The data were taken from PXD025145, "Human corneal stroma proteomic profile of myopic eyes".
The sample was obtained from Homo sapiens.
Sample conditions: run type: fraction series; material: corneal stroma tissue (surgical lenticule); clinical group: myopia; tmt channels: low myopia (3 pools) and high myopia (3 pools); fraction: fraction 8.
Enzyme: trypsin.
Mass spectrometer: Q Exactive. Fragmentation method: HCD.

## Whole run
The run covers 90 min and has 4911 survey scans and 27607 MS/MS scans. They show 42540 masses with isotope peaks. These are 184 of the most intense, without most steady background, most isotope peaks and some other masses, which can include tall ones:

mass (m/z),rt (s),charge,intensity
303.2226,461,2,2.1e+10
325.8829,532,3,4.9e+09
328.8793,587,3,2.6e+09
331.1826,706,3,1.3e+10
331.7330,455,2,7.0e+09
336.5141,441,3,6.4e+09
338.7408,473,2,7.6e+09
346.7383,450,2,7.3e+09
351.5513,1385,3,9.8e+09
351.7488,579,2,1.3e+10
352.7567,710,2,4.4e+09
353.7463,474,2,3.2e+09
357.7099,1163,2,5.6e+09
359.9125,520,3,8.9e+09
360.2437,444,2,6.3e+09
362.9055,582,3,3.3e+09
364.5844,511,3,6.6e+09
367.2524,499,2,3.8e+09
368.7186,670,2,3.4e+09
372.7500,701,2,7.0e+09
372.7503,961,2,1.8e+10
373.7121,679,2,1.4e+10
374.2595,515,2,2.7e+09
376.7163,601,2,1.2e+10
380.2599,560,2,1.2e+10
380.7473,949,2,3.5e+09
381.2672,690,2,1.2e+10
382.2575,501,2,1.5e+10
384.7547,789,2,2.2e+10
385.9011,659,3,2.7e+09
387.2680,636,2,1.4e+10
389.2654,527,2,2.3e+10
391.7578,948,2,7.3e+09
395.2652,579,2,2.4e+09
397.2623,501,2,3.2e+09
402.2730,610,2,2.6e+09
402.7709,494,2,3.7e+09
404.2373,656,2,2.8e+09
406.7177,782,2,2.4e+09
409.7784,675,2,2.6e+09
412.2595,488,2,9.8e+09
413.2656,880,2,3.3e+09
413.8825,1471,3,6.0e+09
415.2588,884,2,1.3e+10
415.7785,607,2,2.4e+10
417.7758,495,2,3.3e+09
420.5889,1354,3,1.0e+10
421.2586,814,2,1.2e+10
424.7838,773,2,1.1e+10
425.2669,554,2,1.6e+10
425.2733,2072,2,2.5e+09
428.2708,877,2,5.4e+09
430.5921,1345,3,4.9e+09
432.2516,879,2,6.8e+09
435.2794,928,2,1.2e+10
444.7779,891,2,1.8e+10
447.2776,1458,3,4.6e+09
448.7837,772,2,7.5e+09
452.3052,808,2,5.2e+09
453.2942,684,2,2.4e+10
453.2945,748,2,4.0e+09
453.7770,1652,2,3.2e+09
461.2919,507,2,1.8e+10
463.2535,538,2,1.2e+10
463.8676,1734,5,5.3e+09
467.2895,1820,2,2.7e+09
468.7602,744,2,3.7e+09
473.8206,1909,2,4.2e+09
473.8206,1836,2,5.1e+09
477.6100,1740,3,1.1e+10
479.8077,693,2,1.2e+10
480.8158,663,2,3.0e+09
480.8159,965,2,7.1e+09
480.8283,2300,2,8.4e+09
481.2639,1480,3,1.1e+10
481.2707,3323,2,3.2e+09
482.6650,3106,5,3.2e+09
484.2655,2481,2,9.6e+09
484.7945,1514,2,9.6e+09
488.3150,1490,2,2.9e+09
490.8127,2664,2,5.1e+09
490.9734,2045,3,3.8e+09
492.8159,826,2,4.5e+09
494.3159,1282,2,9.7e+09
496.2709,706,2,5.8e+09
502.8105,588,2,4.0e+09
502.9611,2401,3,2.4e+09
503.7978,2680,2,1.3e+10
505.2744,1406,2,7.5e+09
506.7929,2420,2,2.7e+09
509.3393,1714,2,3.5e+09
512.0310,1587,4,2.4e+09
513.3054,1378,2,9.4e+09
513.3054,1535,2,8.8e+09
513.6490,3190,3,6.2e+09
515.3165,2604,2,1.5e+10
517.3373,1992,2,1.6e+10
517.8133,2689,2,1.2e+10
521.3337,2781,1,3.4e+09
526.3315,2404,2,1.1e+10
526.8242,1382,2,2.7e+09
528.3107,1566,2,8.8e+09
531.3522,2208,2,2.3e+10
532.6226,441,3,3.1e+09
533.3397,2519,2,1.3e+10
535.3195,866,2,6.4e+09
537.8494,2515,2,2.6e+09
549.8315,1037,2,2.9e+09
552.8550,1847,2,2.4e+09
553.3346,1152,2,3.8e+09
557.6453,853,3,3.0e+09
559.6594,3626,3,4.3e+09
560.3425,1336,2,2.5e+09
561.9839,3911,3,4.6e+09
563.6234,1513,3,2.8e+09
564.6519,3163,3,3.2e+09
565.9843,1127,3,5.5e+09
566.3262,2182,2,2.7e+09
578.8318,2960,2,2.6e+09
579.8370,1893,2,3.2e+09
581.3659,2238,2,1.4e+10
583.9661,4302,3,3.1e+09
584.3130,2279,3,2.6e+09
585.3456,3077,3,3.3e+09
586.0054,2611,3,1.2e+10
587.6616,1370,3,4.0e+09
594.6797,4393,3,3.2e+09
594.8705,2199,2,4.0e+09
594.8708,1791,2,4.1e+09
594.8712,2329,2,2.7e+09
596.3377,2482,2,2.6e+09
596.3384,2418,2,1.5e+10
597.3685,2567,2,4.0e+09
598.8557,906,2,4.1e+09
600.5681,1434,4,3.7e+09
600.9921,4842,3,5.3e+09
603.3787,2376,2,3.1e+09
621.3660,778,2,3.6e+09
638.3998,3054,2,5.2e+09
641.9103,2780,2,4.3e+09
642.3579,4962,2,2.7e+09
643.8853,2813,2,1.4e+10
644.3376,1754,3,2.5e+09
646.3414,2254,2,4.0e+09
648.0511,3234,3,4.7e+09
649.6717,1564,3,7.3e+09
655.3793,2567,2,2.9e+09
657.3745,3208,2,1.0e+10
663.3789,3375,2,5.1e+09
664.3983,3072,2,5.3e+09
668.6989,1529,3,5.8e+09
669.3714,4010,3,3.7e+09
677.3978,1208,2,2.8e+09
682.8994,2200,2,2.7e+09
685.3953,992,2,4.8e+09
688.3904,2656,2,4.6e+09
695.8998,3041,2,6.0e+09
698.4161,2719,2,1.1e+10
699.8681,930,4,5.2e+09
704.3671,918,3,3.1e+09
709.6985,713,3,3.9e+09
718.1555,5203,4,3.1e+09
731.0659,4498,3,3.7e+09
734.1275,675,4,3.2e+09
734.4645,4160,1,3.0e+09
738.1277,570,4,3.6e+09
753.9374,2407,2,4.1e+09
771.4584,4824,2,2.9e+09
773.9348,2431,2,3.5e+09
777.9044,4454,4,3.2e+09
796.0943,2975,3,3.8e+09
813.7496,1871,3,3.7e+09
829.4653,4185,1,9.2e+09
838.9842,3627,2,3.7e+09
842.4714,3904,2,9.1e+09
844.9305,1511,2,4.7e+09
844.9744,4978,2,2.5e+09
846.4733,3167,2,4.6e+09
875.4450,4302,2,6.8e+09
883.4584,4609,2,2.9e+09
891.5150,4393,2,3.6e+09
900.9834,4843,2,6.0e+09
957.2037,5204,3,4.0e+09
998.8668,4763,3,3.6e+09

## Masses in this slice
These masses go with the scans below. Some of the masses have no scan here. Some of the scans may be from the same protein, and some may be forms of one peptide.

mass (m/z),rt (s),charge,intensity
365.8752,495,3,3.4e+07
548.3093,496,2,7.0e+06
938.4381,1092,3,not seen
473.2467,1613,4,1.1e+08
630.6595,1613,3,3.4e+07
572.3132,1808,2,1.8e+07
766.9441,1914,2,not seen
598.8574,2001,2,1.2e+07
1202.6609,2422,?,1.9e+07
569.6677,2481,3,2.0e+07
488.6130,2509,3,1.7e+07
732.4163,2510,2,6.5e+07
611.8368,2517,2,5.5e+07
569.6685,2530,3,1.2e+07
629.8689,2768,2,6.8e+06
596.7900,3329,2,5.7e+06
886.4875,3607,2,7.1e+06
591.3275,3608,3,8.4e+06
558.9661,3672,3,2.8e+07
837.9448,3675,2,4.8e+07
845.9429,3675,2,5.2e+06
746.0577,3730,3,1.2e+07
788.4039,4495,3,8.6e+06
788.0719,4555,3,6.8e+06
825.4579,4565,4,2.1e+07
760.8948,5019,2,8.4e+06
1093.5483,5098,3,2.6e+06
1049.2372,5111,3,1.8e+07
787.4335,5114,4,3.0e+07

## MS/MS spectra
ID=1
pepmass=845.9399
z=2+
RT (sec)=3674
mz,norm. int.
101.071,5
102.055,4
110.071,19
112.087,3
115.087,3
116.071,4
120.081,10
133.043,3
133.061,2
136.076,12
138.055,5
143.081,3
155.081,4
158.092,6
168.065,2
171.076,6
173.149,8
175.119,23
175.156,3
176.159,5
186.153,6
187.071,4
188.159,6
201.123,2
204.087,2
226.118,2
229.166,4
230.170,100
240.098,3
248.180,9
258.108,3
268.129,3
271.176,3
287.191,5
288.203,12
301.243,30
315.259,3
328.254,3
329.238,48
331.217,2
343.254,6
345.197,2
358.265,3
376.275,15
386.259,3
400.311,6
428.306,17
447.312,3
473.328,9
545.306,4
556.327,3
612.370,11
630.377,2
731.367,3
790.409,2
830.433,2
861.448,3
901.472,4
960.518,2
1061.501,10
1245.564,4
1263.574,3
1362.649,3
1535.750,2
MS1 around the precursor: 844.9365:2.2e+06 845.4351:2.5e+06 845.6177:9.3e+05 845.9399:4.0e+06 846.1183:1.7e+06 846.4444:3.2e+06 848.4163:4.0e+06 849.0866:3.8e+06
Candidate peptides: {"[TMT6plex]-VVW[Oxidation]C[Carbamidomethyl]AVGEQELR": 0.90}
From: Lactotransferrin (LTF, P02788)
Peak annotations:
- immonium Q, 101.071
- immonium E, 102.055
- immonium R-NH3, 112.087
- immonium C(cam), 133.043
- y1-NH3, 158.092
- y1, 175.119
- intact tag, 230.170
- y2-NH3, 271.176
- y2, 288.203
- a1, 301.243
- b1, 329.238
- a2, 400.311
- b2, 428.306
- y4, 545.306
- b3-H2O, 612.370
- b3, 630.377
- y6, 731.367
- b4, 790.409
- y7, 830.433
- b5, 861.448
- y8, 901.472
- b6, 960.518
- y9, 1061.501
- y10-H2O, 1245.564
- y10, 1263.574
- y11, 1362.649

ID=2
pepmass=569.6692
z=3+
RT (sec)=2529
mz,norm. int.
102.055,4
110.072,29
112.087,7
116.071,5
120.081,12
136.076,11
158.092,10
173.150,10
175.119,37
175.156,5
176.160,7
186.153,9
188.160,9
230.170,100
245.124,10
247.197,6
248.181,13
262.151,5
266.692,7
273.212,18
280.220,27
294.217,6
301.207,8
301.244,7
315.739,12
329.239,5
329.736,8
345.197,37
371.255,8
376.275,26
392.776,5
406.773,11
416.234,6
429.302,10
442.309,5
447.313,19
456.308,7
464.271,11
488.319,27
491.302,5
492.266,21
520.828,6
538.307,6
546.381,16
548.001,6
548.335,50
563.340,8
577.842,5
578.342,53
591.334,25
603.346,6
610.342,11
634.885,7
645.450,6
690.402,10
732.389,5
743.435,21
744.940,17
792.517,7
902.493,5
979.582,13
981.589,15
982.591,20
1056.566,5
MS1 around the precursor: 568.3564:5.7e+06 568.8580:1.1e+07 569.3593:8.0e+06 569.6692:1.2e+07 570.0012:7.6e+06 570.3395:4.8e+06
Candidate peptides: {"[TMT6plex]-K[TMT6plex]AM[Oxidation]AVEDIISR": 0.99}
From: Complement component C8 alpha chain (C8A, P07357)
Peak annotations:
- immonium E, 102.055
- immonium R-NH3, 112.087
- y1-NH3, 158.092
- y1, 175.119
- intact tag, 230.170
- y2-NH3, 245.124
- y2, 262.151
- b1 2+, 294.217
- b2 2+, 329.736
- y7 2+, 416.234
- y4, 488.319
- prec-CH4SO 3+, 548.335
- y5, 603.346
- b7 2+, 610.342
- y6, 732.389
- y8, 902.493
- y10-CH4SO, 1056.566

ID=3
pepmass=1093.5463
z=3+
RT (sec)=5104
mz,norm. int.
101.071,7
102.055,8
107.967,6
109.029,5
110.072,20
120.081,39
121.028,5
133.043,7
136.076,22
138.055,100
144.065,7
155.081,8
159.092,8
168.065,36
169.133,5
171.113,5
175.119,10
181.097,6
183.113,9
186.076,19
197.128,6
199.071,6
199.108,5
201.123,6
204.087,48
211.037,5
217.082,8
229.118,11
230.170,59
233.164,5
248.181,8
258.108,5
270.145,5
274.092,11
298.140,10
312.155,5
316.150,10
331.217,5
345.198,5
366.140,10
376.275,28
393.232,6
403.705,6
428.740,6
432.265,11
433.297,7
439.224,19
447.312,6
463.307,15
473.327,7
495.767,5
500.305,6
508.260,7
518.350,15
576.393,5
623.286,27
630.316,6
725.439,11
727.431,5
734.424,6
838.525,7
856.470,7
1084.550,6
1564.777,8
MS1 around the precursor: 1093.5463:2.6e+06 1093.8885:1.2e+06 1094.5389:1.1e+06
Candidate peptides: {"[TMT6plex]-YHFEALADTGISSEFYDNANDLLSK[TMT6plex]": 0.90}
From: Complement component C8 alpha chain (C8A, P07357)
Peak annotations:
- immonium E, 102.055
- immonium H, 110.072
- immonium F, 120.081
- immonium Y, 136.076
- intact tag, 230.170
- y1, 376.275
- b1, 393.232
- b4 2+, 403.705
- b5 2+, 439.224
- y2, 463.307
- b6 2+, 495.767
- y3, 576.393
- b9-H2O 2+, 630.316

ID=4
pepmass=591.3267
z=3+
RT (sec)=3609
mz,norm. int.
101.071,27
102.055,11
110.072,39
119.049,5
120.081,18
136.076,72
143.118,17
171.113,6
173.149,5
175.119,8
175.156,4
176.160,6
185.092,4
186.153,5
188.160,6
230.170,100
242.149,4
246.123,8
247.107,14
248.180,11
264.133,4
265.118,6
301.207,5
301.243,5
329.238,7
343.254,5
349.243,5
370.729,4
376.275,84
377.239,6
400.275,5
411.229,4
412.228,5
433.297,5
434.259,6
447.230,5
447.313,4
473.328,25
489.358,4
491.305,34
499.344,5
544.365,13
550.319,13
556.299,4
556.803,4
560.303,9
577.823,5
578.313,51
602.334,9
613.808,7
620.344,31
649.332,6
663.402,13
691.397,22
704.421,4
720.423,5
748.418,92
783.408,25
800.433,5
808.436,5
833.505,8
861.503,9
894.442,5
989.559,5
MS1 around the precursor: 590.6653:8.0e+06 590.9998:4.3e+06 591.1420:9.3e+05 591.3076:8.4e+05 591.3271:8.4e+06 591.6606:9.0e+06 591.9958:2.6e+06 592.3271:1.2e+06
Candidate peptides: {"[TMT6plex]-FGGSLGIQYEDK[TMT6plex]": 0.99}
From: Complement component C8 alpha chain (C8A, P07357)
Peak annotations:
- immonium Q, 101.071
- immonium E, 102.055
- immonium F, 120.081
- immonium Y, 136.076
- int LG-CO, 143.118
- int LG, 171.113
- intact tag, 230.170
- int IQ, 242.149
- a1, 349.243
- y1, 376.275
- b1, 377.239
- b2, 434.259
- y5-H2O 2+, 447.230
- y2, 491.305
- a4, 550.319
- b4-H2O, 560.303
- b4, 578.313
- y3-H2O, 602.334
- y3, 620.344
- a5, 663.402
- b5, 691.397
- a6, 720.423
- b6, 748.418
- y4, 783.408
- a7, 833.505
- b7, 861.503
- y5-NH3, 894.442
- b8, 989.559

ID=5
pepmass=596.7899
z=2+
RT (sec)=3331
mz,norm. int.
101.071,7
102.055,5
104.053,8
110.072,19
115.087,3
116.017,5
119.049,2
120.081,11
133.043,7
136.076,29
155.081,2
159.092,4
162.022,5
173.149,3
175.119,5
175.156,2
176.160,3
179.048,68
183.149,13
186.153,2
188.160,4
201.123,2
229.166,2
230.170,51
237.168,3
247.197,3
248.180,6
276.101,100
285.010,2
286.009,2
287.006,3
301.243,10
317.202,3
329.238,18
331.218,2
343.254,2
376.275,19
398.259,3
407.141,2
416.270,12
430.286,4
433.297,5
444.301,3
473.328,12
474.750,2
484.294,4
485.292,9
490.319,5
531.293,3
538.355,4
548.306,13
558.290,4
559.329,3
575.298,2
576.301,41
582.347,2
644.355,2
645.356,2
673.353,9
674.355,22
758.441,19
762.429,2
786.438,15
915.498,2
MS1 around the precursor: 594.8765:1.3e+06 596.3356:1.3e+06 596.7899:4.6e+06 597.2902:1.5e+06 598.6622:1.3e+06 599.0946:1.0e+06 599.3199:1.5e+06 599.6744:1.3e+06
Candidate peptides: {"[TMT6plex]-VSC[Carbamidomethyl]PIMPC[Carbamidomethyl]": 0.99}
From: Thrombospondin-1 (THBS1, P07996)
Peak annotations:
- immonium M, 104.053
- immonium C(cam), 133.043
- y1, 179.048
- intact tag, 230.170
- y2, 276.101
- a1, 301.243
- b1, 329.238
- b2-H2O, 398.259
- y3, 407.141
- b2, 416.270
- a3, 548.306
- b3-H2O, 558.290
- b3, 576.301
- a4, 645.356
- b4, 673.353
- a5, 758.441
- b5, 786.438

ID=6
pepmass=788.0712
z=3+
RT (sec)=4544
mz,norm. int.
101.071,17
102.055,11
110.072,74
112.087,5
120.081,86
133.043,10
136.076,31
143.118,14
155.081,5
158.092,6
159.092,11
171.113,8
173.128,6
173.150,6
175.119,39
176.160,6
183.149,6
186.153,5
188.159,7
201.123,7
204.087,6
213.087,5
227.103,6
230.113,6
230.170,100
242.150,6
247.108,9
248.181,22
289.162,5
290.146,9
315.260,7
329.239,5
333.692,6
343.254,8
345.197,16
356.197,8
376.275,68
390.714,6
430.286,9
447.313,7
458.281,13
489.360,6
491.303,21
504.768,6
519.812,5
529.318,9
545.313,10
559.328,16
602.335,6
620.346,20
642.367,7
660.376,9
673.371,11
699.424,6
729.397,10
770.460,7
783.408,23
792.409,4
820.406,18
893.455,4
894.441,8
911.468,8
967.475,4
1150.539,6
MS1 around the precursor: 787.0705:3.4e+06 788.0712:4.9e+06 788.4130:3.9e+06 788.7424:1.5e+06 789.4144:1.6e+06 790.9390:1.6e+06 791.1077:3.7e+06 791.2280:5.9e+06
Against scan 4, the neutral mass is about 590.23 Da heavier. Recurring here: that scan's y1, y2, y3 and y4. Shifted by that mass: that scan's b1 to 967.475 (b6 here).
Candidate peptides: {"[TMT6plex]-DITTC[Carbamidomethyl]FGGSLGIQYEDK[TMT6plex]": 0.99}
From: Complement component C8 alpha chain (C8A, P07357)
Peak annotations:
- immonium Q, 101.071
- immonium E, 102.055
- immonium F, 120.081
- immonium C(cam), 133.043
- immonium Y, 136.076
- int LG-CO, 143.118
- int LG, 171.113
- int SL-CO, 173.128
- int SL, 201.123
- intact tag, 230.170
- int IQ, 242.150
- b1, 345.197
- y1, 376.275
- a2, 430.286
- b2, 458.281
- y2, 491.303
- b3, 559.328
- y3-H2O, 602.335
- y3, 620.346
- b4-H2O, 642.367
- b4, 660.376
- y4, 783.408
- a5, 792.409
- b5, 820.406
- y5-H2O, 893.455
- y5-NH3, 894.441
- y5, 911.468
- b6, 967.475
- b9-H2O, 1150.539

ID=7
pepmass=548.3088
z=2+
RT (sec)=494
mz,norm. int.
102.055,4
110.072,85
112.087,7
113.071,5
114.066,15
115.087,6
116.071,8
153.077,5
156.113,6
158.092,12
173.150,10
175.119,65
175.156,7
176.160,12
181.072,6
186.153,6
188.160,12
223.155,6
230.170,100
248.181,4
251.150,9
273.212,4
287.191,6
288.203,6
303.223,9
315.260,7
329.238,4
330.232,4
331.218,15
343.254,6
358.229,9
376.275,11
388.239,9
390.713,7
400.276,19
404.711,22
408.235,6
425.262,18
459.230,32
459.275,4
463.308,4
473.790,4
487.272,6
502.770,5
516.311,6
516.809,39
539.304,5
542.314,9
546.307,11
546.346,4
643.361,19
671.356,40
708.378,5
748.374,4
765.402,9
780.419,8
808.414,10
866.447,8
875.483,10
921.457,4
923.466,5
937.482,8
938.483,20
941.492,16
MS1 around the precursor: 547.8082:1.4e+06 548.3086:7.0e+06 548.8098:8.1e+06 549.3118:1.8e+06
Candidate peptides: {"[TMT6plex]-TGPGEHLR": 0.95}
From: Thrombospondin-1 (THBS1, P07996) (or a close relative)
Peak annotations:
- immonium E, 102.055
- immonium H, 110.072
- immonium R-NH3, 112.087
- y1-NH3, 158.092
- y1, 175.119
- intact tag, 230.170
- y2, 288.203
- a1, 303.223
- b1, 331.218
- b2, 388.239
- b6 2+, 404.711
- y3-NH3, 408.235
- y3, 425.262
- prec-H2O 2+, 539.304
- b4, 542.314
- a5, 643.361
- b5, 671.356
- y6, 708.378
- y7-NH3, 748.374
- y7, 765.402
- a6, 780.419
- b6, 808.414

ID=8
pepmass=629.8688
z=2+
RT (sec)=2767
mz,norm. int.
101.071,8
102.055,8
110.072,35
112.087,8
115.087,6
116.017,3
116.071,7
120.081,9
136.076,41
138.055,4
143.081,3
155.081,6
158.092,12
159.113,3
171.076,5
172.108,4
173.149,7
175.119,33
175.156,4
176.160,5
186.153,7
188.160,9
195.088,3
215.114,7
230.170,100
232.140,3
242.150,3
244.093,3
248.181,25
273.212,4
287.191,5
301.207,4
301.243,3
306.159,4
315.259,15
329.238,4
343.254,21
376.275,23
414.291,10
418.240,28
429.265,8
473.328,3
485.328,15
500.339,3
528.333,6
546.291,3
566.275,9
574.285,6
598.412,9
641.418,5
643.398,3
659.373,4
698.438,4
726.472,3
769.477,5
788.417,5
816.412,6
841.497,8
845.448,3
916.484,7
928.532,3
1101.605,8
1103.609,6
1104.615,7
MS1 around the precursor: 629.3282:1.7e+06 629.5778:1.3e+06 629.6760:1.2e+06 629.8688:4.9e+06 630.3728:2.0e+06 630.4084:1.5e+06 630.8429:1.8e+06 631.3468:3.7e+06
Candidate peptides: {"[TMT6plex]-LAALQN[Deamidated]SVGR": 0.98}
From: Fibulin-7 (FBLN7, Q53RD9)
Peak annotations:
- immonium Q, 101.071
- immonium R-NH3, 112.087
- y1-NH3, 158.092
- y1, 175.119
- y2-NH3, 215.114
- intact tag, 230.170
- y2, 232.140
- a1, 315.259
- b1, 343.254
- b2, 414.291
- y4, 418.240
- b3, 485.328
- b4, 598.412
- b5, 726.472
- b6, 841.497
- y8, 845.448
- y9, 916.484
- b7, 928.532

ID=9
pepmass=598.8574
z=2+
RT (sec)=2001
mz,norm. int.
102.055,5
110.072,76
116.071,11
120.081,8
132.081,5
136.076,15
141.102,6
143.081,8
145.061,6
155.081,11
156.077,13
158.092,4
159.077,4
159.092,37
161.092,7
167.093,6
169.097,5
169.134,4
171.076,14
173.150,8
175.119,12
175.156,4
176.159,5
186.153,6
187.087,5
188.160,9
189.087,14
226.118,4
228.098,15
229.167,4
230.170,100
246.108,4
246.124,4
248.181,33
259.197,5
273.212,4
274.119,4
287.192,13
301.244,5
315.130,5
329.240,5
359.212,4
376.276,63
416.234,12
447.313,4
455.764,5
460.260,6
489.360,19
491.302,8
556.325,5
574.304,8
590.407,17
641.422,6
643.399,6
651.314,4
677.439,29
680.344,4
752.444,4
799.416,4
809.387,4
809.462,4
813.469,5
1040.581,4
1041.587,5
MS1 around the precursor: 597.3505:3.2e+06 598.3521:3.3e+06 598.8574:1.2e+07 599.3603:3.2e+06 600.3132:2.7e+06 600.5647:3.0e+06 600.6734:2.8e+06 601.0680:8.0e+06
Candidate peptides: no reliable match

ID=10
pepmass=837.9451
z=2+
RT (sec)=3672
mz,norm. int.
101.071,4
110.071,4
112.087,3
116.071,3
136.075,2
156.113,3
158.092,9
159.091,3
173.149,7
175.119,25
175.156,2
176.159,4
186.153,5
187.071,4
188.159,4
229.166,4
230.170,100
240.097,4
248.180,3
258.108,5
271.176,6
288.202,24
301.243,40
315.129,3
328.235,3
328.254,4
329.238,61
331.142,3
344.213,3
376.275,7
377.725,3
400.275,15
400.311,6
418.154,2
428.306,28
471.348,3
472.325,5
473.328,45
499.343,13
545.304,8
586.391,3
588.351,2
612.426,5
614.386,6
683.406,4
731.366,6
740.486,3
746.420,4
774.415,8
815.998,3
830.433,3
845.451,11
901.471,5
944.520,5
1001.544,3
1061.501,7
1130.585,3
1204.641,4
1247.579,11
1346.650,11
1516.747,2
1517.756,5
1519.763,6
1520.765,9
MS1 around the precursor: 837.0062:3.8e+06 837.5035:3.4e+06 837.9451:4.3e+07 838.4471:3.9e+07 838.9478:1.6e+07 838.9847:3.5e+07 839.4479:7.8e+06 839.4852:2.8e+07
Relative to scan 1, this peptide measures about 15.99 Da lighter. The peaks in common include that scan's b2, y1, y2, y4, y6, y7, y8 and y9. Shifted by that mass: that scan's b3 to 614.386, b4 to 774.415, b5 to 845.451, b6 to 944.520, y10 to 1247.579.
Candidate peptides: {"[TMT6plex]-VVWC[Carbamidomethyl]AVGEQELR": 0.99}
From: Lactotransferrin (LTF, P02788)
Peak annotations:
- immonium Q, 101.071
- immonium R-NH3, 112.087
- y1-NH3, 158.092
- immonium W, 159.091
- y1, 175.119
- int GE, 187.071
- intact tag, 230.170
- int EQ-H2O, 240.097
- int EQ, 258.108
- y2-NH3, 271.176
- y2, 288.202
- a1, 301.243
- int GEQ, 315.129
- b1, 329.238
- int C[Carbamidomethyl]AV, 331.142
- a2, 400.311
- int WC[Carbamidomethyl]A, 418.154
- b2, 428.306
- y4, 545.304
- a3, 586.391
- b3, 614.386
- y6, 731.366
- a4, 746.420
- b4, 774.415
- y7, 830.433
- b5, 845.451
- y8, 901.471
- b6, 944.520
- b7, 1001.544
- y9, 1061.501
- b8, 1130.585
- y10, 1247.579
- y11, 1346.650

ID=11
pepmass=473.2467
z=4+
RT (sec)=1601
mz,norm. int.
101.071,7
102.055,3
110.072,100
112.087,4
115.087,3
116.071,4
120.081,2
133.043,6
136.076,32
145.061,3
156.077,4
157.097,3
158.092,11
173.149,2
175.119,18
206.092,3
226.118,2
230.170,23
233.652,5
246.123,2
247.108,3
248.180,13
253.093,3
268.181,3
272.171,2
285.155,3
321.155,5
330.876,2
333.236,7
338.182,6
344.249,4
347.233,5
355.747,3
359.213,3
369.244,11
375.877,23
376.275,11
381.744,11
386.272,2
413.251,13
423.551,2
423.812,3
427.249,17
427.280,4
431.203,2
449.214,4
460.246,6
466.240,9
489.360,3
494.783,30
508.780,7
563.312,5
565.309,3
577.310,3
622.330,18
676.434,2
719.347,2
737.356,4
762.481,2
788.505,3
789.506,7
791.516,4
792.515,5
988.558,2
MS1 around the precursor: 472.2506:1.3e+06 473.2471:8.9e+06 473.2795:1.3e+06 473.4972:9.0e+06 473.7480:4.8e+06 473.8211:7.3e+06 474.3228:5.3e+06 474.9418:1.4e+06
Candidate peptides: {"[TMT6plex]-RPPLC[Carbamidomethyl]YHN[Deamidated]GVQYR": 0.99}
From: Thrombospondin-1 (THBS1, P07996)
Peak annotations:
- immonium Q, 101.071
- immonium H, 110.072
- immonium R-NH3, 112.087
- immonium C(cam), 133.043
- immonium Y, 136.076
- int GV, 157.097
- y1-NH3, 158.092
- y1, 175.119
- intact tag, 230.170
- b2-NH3 2+, 233.652
- int HN[Deamidated], 253.093
- int GVQ, 285.155
- y2-NH3, 321.155
- y2, 338.182
- b4 2+, 347.233
- b1, 386.272
- b8 3+, 423.551
- b5 2+, 427.249
- y3-NH3, 449.214
- y3, 466.240
- b6 2+, 508.780
- y4, 565.309
- b7 2+, 577.310
- y5, 622.330
- b4-NH3, 676.434
- y6, 737.356

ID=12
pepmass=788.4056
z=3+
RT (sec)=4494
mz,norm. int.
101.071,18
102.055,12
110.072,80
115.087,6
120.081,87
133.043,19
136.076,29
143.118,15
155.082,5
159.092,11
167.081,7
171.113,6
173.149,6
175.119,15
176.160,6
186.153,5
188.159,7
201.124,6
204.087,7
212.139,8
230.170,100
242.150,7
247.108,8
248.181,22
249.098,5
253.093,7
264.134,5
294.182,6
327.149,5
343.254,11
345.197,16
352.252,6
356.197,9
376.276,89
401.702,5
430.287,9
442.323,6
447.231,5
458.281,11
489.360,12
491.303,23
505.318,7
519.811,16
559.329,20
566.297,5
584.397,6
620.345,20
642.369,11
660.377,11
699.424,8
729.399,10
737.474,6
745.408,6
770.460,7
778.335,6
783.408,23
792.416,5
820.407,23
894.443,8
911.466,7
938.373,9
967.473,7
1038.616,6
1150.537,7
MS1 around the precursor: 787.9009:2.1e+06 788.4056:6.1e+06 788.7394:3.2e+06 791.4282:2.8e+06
Candidate peptides: {"[TMT6plex]-DITTC[Carbamidomethyl]FGGSLGIQYEDK[TMT6plex] as its M+1 isotope": 0.99}
From: Complement component C8 alpha chain (C8A, P07357)
Peak annotations:
- immonium Q, 101.071
- immonium E, 102.055
- immonium F, 120.081
- immonium C(cam), 133.043
- immonium Y, 136.076
- int LG-CO, 143.118
- int LG, 171.113
- int SL, 201.124
- intact tag, 230.170
- int IQ, 242.150
- b1, 345.197
- y1, 376.276
- a2, 430.287
- y5-H2O 2+, 447.231
- b2, 458.281
- y2, 491.303
- b3, 559.329
- y3, 620.345
- b4-H2O, 642.369
- b4, 660.377
- y4, 783.408
- a5, 792.416
- b5, 820.407
- y5-NH3, 894.443
- y5, 911.466
- b6, 967.473
- b9-H2O, 1150.537

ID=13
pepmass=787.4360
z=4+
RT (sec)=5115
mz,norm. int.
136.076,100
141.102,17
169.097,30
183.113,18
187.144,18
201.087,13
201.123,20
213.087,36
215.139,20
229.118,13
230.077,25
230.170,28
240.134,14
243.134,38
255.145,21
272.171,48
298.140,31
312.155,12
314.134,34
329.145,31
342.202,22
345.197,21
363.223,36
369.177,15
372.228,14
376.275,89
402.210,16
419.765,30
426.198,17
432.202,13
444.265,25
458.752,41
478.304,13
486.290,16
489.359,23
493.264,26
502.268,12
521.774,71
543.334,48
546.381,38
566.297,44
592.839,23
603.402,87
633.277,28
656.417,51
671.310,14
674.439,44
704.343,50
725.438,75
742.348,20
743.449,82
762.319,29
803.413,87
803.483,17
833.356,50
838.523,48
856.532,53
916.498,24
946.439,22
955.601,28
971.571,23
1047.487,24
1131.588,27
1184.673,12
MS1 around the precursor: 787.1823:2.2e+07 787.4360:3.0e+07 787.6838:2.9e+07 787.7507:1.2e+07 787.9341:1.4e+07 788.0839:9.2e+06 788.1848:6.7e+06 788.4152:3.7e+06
Candidate peptides: {"[TMT6plex]-DFPDVISGAYIIEVIPDTPAEAGGLK[TMT6plex] as its M+1 isotope": 0.90}
From: Serine protease HTRA1 (HTRA1, Q92743)
Peak annotations:
- immonium Y, 136.076
- intact tag, 230.170
- int PAE, 298.140
- int PDV, 312.155
- int PDT, 314.134
- int AEAG, 329.145
- int IEV, 342.202
- b1, 345.197
- int PAEA, 369.177
- y1, 376.275
- int PAEAG, 426.198
- y8 2+, 486.290
- y2, 489.359
- y3, 546.381
- y4, 603.402
- y5, 674.439
- b4, 704.343
- b5, 803.413
- y6, 803.483
- b6, 916.498
- y8, 971.571
- b9, 1131.588

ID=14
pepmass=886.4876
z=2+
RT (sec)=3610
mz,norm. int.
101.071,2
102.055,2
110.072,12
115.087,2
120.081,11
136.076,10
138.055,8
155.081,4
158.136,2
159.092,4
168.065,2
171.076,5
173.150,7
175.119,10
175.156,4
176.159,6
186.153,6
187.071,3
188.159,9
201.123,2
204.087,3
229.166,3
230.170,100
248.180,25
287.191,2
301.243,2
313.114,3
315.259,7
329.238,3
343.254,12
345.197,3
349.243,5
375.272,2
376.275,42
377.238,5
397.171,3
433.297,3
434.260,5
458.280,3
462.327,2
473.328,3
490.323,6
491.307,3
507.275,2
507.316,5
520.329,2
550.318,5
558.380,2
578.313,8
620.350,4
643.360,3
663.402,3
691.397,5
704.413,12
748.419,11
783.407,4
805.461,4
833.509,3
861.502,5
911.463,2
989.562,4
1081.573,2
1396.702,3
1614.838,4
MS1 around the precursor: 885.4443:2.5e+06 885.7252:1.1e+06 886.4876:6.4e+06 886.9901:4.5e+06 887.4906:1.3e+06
The same neutral mass as scan 4, in a different charge state and at about the same time. The peaks in common include scan 4's b5, b6, b7, b8, y1, y2, y3 and y4.
Candidate peptides: {"[TMT6plex]-FGGSLGIQYEDK[TMT6plex]": 0.99}
From: Complement component C8 alpha chain (C8A, P07357)
Peak annotations:
- immonium Q, 101.071
- immonium E, 102.055
- immonium F, 120.081
- immonium Y, 136.076
- intact tag, 230.170
- a1, 349.243
- y1, 376.275
- b1, 377.238
- b2, 434.260
- y2, 491.307
- a4, 550.318
- b4, 578.313
- y3, 620.350
- a5, 663.402
- b5, 691.397
- b6, 748.419
- y4, 783.407
- a7, 833.509
- b7, 861.502
- y5, 911.463
- b8, 989.562
- y7, 1081.573
- b11, 1396.702

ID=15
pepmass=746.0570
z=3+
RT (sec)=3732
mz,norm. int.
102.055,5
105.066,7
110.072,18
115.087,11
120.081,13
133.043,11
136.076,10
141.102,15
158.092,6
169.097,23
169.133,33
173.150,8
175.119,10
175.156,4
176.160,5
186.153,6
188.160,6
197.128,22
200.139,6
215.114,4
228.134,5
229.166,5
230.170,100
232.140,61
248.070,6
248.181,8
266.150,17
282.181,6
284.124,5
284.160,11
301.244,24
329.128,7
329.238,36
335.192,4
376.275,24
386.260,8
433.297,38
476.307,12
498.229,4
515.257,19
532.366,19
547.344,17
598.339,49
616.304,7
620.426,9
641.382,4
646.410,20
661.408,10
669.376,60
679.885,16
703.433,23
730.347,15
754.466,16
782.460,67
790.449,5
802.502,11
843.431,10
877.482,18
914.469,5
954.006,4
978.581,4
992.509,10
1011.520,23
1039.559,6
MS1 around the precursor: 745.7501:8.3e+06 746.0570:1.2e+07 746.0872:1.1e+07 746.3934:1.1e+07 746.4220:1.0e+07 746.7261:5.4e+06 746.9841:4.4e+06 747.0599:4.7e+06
Candidate peptides: {"[TMT6plex]-VGPDALPVSC[Carbamidomethyl]PALNTPADGR": 0.99}
From: Fibulin-7 (FBLN7, Q53RD9)
Peak annotations:
- immonium C(cam), 133.043
- y1-NH3, 158.092
- y1, 175.119
- y2-NH3, 215.114
- intact tag, 230.170
- y2, 232.140
- int PVS-H2O, 266.150
- int ALP, 282.181
- int PDA, 284.124
- int PVS, 284.160
- a1, 301.244
- int C[Carbamidomethyl]PA, 329.128
- b1, 329.238
- b2, 386.260
- y5-NH3, 498.229
- y5, 515.257
- b4, 598.339
- y6, 616.304
- a5, 641.382
- b5, 669.376
- y7, 730.347
- a6, 754.466
- b6, 782.460
- y8, 843.431
- y9, 914.469
- b8, 978.581
- y10, 1011.520

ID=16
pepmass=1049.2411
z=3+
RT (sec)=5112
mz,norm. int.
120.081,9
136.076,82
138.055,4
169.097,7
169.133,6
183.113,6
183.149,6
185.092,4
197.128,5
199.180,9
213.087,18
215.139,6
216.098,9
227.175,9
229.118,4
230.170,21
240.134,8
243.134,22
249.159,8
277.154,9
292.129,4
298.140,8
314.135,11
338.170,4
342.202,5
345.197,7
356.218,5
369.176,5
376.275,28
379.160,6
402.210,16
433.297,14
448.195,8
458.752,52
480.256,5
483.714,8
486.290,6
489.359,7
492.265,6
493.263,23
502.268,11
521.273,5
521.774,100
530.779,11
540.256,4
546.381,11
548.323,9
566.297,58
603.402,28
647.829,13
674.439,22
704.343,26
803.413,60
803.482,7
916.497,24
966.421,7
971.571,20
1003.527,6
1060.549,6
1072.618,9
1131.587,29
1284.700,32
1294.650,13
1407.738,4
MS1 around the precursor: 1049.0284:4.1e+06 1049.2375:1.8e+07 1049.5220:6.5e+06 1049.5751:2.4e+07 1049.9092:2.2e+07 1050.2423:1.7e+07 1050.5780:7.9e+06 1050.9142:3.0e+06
Candidate peptides: {"[TMT6plex]-DFPDVISGAYIIEVIPDTPAEAGGLK[TMT6plex]": 0.99}
From: Serine protease HTRA1 (HTRA1, Q92743)
Peak annotations:
- immonium F, 120.081
- immonium Y, 136.076
- int PA, 169.097
- int PD-CO, 185.092
- int II-CO, 199.180
- int PD, 213.087
- int IE-CO, 215.139
- int SGA, 216.098
- int II, 227.175
- int EV, 229.118
- intact tag, 230.170
- int IE, 243.134
- int YI-CO, 249.159
- int YI, 277.154
- int GAY, 292.129
- int PAE, 298.140
- int PDT, 314.135
- int IEV, 342.202
- b1, 345.197
- int IIE, 356.218
- int PAEA, 369.176
- y1, 376.275
- int SGAY, 379.160
- y8 2+, 486.290
- y2, 489.359
- b2, 492.265
- y3, 546.381
- y4, 603.402
- y5, 674.439
- b4, 704.343
- b5, 803.413
- y6, 803.482
- b6, 916.497
- y8, 971.571
- b7, 1003.527
- b8, 1060.549
- y9, 1072.618
- b9, 1131.587
- y11, 1284.700
- b10, 1294.650
- b11, 1407.738

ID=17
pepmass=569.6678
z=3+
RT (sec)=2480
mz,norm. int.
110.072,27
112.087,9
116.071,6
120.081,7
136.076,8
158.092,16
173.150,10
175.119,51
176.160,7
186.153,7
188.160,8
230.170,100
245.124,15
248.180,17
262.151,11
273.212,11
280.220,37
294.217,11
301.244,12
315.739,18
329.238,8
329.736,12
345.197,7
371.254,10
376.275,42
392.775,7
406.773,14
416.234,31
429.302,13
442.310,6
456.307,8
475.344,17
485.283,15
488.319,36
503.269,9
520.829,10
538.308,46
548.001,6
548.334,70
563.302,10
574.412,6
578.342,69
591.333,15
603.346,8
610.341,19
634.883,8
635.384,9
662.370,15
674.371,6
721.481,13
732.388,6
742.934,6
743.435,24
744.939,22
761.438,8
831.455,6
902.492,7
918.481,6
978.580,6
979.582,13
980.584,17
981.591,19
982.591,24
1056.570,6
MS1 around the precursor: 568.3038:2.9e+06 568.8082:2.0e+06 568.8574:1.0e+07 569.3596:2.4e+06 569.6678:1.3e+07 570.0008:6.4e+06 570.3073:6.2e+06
Same precursor as scan 2. Recurring here: that scan's b7 2+, y1, y2, y4, y5, y6, y7 2+ and y8.
Candidate peptides: {"[TMT6plex]-K[TMT6plex]AM[Oxidation]AVEDIISR": 0.99}
From: Complement component C8 alpha chain (C8A, P07357)
Peak annotations:
- immonium R-NH3, 112.087
- y1-NH3, 158.092
- y1, 175.119
- intact tag, 230.170
- y2-NH3, 245.124
- y2, 262.151
- b1 2+, 294.217
- b2 2+, 329.736
- y7 2+, 416.234
- y4, 488.319
- prec-CH4SO 3+, 548.334
- y5, 603.346
- b7 2+, 610.341
- y6, 732.388
- y7, 831.455
- y8, 902.492
- y10-CH4SO, 1056.570

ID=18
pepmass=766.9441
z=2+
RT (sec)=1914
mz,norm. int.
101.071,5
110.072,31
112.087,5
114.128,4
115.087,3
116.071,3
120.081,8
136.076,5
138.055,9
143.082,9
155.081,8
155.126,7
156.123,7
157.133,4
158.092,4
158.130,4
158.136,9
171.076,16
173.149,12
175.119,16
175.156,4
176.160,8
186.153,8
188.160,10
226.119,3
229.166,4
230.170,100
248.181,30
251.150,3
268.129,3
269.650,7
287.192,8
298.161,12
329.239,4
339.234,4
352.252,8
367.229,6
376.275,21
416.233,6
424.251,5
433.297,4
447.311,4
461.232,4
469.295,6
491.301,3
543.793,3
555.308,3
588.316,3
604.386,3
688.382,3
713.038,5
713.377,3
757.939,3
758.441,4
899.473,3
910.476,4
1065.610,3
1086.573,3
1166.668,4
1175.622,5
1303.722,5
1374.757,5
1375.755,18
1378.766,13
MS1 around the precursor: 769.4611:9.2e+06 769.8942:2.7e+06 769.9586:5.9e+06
Candidate peptides: {"[TMT6plex]-HTSLGPLEAK[TMT6plex] plus a sodium ion in place of a proton (+21.982 Da), site not determined": 0.60}
From: Complement component C8 alpha chain (C8A, P07357), if the peptide is right
Peak annotations:
- immonium H, 110.072
- intact tag, 230.170
- a1, 339.234
- b1, 367.229
- y1, 376.275
- y6-H2O 2+, 424.251
- y2, 447.311
- b8 2+, 543.793
- b3, 555.308
- prec-H2O 2+, 757.939
- prec-H2O 2+ M+1, 758.441
- y8, 1065.610
- b8, 1086.573
- y9, 1166.668

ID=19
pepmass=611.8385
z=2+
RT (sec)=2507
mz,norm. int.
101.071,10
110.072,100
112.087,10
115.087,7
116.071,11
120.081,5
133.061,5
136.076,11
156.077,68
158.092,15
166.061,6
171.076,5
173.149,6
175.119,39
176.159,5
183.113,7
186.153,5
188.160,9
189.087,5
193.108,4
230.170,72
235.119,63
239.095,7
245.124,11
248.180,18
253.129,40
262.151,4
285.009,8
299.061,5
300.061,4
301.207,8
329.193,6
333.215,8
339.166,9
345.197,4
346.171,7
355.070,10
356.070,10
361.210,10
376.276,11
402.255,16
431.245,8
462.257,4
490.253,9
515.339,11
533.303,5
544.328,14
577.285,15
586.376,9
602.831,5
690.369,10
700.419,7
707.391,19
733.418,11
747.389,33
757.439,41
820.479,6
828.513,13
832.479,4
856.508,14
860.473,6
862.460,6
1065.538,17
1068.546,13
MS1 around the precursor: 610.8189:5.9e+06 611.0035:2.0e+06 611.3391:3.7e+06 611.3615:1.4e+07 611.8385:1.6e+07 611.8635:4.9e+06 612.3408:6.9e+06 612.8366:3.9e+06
Candidate peptides: {"[TMT6plex]-MESLGITSR": 0.99}
From: Complement component C8 alpha chain (C8A, P07357)
Peak annotations:
- immonium R-NH3, 112.087
- y1-NH3, 158.092
- y1, 175.119
- intact tag, 230.170
- y2-NH3, 245.124
- y2, 262.151
- a1, 333.215
- y3-NH3, 346.171
- b1, 361.210
- a2, 462.257
- b2, 490.253
- y5, 533.303
- b3, 577.285
- prec-H2O 2+, 602.831
- b4, 690.369
- y7, 733.418
- b5, 747.389
- a6, 832.479
- b6, 860.473
- y8, 862.460

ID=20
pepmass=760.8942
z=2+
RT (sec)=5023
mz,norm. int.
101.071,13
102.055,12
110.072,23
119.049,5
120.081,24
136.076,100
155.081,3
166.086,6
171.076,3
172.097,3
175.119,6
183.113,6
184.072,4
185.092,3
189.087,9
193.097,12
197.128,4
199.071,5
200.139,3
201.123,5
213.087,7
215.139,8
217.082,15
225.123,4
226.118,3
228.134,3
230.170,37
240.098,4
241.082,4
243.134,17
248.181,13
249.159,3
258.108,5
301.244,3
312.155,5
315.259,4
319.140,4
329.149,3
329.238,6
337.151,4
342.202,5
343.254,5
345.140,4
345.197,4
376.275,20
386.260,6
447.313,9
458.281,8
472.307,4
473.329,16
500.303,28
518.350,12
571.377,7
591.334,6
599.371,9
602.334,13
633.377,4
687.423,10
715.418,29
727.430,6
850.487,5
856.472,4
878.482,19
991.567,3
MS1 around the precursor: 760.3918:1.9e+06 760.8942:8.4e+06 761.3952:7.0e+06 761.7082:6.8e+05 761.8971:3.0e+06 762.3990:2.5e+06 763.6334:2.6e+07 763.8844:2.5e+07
Candidate peptides: {"[TMT6plex]-IDSGLYLGSGYF": 0.99}
From: Lactotransferrin (LTF, P02788)
Peak annotations:
- immonium F, 120.081
- immonium Y, 136.076
- y1, 166.086
- intact tag, 230.170
- a1, 315.259
- y2, 329.149
- b1, 343.254
- b2, 458.281
- b4, 602.334
- a5, 687.423
- b5, 715.418
- a6, 850.487
- b6, 878.482
- b7, 991.567

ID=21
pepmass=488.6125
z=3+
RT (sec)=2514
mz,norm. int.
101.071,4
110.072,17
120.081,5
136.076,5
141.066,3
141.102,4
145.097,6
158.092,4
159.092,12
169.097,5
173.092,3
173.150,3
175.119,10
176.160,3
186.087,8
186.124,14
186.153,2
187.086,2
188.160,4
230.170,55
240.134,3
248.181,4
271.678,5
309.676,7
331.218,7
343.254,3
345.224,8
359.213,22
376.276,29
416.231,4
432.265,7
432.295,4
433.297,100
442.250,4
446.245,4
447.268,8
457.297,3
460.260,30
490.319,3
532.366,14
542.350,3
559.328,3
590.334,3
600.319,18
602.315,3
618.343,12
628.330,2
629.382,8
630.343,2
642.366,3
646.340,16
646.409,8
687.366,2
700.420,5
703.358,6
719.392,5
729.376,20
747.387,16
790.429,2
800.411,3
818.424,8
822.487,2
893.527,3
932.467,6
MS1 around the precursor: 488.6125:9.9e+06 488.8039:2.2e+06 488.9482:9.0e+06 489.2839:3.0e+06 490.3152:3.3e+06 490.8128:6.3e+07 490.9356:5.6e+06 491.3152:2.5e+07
Candidate peptides: {"[TMT6plex]-ETWTANVGK[TMT6plex]": 0.99}
From: Prothrombin (F2, P00734)
Peak annotations:
- int TA-CO, 145.097
- int AN-CO, 158.092
- immonium W, 159.092
- int TA, 173.092
- int AN, 186.087
- intact tag, 230.170
- a1, 331.218
- b1, 359.213
- y1, 376.276
- a2, 432.265
- y2, 433.297
- b2-H2O, 442.250
- b2, 460.260
- y3, 532.366
- a3, 618.343
- b3-H2O, 628.330
- y4-NH3, 629.382
- b3, 646.340
- y4, 646.409
- y5-NH3, 700.420
- a4, 719.392
- b4-H2O, 729.376
- b4, 747.387
- a5, 790.429
- b5-H2O, 800.411
- b5, 818.424
- b6, 932.467

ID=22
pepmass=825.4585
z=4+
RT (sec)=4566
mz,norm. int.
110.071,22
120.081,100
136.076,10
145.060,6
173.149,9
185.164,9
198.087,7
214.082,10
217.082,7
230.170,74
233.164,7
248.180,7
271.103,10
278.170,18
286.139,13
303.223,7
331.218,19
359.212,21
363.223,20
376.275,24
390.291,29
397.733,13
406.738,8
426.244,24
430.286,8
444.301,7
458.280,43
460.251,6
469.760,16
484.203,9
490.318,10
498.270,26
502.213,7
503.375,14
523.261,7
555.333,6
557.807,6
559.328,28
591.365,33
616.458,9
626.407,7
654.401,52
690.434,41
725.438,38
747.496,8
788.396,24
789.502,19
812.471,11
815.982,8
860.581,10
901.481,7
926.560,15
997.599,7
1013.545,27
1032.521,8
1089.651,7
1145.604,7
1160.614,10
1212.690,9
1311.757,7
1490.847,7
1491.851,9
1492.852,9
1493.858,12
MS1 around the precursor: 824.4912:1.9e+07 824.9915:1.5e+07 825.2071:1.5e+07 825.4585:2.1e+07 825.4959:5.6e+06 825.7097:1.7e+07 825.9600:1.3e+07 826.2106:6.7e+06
Candidate peptides: {"[TMT6plex]-EVPVASGSGFIVSEDGLIVTNAHVVTNK[TMT6plex] as its M+1 isotope": 0.99}
From: Serine protease HTRA1 (HTRA1, Q92743)
Peak annotations:
- immonium H, 110.071
- immonium F, 120.081
- int SG, 145.060
- int SE, 217.082
- intact tag, 230.170
- int DGL, 286.139
- a1, 331.218
- b1, 359.212
- y1, 376.275
- a2, 430.286
- b2, 458.280
- y2, 490.318
- b3, 555.333
- y3, 591.365
- a4, 626.407
- b4, 654.401
- y4, 690.434
- b5, 725.438
- y5, 789.502
- b6, 812.471
- y6, 926.560
- y7, 997.599
- b9, 1013.545
- b10, 1160.614
- y9, 1212.690
- y10, 1311.757

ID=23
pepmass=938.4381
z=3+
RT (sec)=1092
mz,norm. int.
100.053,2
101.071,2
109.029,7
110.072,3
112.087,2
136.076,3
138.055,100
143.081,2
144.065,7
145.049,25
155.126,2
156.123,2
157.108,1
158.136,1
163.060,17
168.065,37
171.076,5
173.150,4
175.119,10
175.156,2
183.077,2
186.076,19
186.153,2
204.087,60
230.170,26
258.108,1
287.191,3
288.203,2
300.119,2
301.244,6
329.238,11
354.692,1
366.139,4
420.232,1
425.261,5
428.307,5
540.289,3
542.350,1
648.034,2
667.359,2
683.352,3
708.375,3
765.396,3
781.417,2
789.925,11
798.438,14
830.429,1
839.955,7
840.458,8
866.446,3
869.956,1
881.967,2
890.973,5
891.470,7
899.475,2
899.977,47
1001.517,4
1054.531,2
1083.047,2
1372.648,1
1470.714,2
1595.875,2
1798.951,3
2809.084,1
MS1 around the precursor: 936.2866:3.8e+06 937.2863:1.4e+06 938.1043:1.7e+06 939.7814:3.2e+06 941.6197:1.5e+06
Candidate peptides: {"[TMT6plex]-VVN[Glycan:HexNAc2Hex5]STTGPGEHLR as its M+1 isotope": 0.90}
From: Thrombospondin-1 (THBS1, P07996)
Peak annotations:
- immonium H, 110.072
- immonium R-NH3, 112.087
- ox HexNAc fragment, 138.055
- ox HexNAc fragment, 144.065
- y1-H2O, 157.108
- ox HexNAc-2H2O, 168.065
- y1, 175.119
- ox HexNAc-H2O, 186.076
- ox HexNAc, 204.087
- intact tag, 230.170
- y2, 288.203
- a1, 301.244
- b1, 329.238
- y6 2+, 354.692
- ox HexHexNAc, 366.139
- y3, 425.261
- b2, 428.307
- b3, 542.350
- y6, 708.375
- y7, 765.396
- Y0 2+, 798.438
- y8, 866.446
- Y1 2+, 899.977
- Y2 2+, 1001.517
- y10, 1054.531
- Y0, 1595.875
- Y1, 1798.951

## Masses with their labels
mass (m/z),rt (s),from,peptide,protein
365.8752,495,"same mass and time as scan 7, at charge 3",[TMT6plex]-TGPGEHLR,THBS1 (or a close relative)
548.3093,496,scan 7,[TMT6plex]-TGPGEHLR,THBS1 (or a close relative)
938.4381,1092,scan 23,[TMT6plex]-VVN[Glycan:HexNAc2Hex5]STTGPGEHLR as its M+1 isotope,THBS1
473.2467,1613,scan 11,[TMT6plex]-RPPLC[Carbamidomethyl]YHN[Deamidated]GVQYR,THBS1
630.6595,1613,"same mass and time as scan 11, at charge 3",[TMT6plex]-RPPLC[Carbamidomethyl]YHN[Deamidated]GVQYR,THBS1
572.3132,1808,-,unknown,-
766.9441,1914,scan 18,"[TMT6plex]-HTSLGPLEAK[TMT6plex], carrying a sodium ion in place of a proton (+21.982 Da) at an undetermined site (uncertain)","C8A, if the peptide is right"
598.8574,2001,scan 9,unknown,-
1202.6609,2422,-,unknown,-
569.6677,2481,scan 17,[TMT6plex]-K[TMT6plex]AM[Oxidation]AVEDIISR,C8A
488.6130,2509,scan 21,[TMT6plex]-ETWTANVGK[TMT6plex],F2
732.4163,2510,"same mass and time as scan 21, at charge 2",[TMT6plex]-ETWTANVGK[TMT6plex],F2
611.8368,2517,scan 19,[TMT6plex]-MESLGITSR,C8A
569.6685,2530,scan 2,[TMT6plex]-K[TMT6plex]AM[Oxidation]AVEDIISR,C8A
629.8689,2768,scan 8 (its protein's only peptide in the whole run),[TMT6plex]-LAALQN[Deamidated]SVGR,FBLN7 (rests on one peptide)
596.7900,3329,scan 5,[TMT6plex]-VSC[Carbamidomethyl]PIMPC[Carbamidomethyl],THBS1
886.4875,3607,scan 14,[TMT6plex]-FGGSLGIQYEDK[TMT6plex],C8A
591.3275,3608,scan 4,[TMT6plex]-FGGSLGIQYEDK[TMT6plex],C8A
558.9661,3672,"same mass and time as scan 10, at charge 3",[TMT6plex]-VVWC[Carbamidomethyl]AVGEQELR,LTF
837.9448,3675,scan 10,[TMT6plex]-VVWC[Carbamidomethyl]AVGEQELR,LTF
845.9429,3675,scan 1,[TMT6plex]-VVW[Oxidation]C[Carbamidomethyl]AVGEQELR,LTF
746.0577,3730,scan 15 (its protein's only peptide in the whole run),[TMT6plex]-VGPDALPVSC[Carbamidomethyl]PALNTPADGR,FBLN7 (rests on one peptide)
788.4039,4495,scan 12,[TMT6plex]-DITTC[Carbamidomethyl]FGGSLGIQYEDK[TMT6plex] as its M+1 isotope,C8A
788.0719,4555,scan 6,[TMT6plex]-DITTC[Carbamidomethyl]FGGSLGIQYEDK[TMT6plex],C8A
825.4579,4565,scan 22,[TMT6plex]-EVPVASGSGFIVSEDGLIVTNAHVVTNK[TMT6plex] as its M+1 isotope,HTRA1
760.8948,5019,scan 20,[TMT6plex]-IDSGLYLGSGYF,LTF
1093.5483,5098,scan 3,[TMT6plex]-YHFEALADTGISSEFYDNANDLLSK[TMT6plex],C8A
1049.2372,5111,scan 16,[TMT6plex]-DFPDVISGAYIIEVIPDTPAEAGGLK[TMT6plex],HTRA1
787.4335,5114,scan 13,[TMT6plex]-DFPDVISGAYIIEVIPDTPAEAGGLK[TMT6plex] as its M+1 isotope,HTRA1

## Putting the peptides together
- Scans 1, 10 and 20: 2 peptides of Lactotransferrin (LTF, P02788). These scans cover residues 333-344 and 364-375 of its 710 residues.
- Scans 2, 3, 4, 6, 12, 14, 17 and 19: 5 peptides of Complement component C8 alpha chain (C8A, P07357). These scans cover residues 215-239, 362-387 and 412-422 of its 584 residues. Scan 18 may belong here too.
- Scans 5, 7, 11 and 23: 4 peptides of Thrombospondin-1 (THBS1, P07996). These scans cover residues 314-326, 351-358 and 1065-1077 of its 1170 residues. 1 of the peptides could also come from a close relative.
- Scans 8 and 15: 2 peptides of Fibulin-7 (FBLN7, Q53RD9). These scans cover residues 62-91 of its 439 residues.
- Scans 13, 16 and 22: 2 peptides of Serine protease HTRA1 (HTRA1, Q92743). These scans cover residues 198-225 and 404-429 of its 480 residues.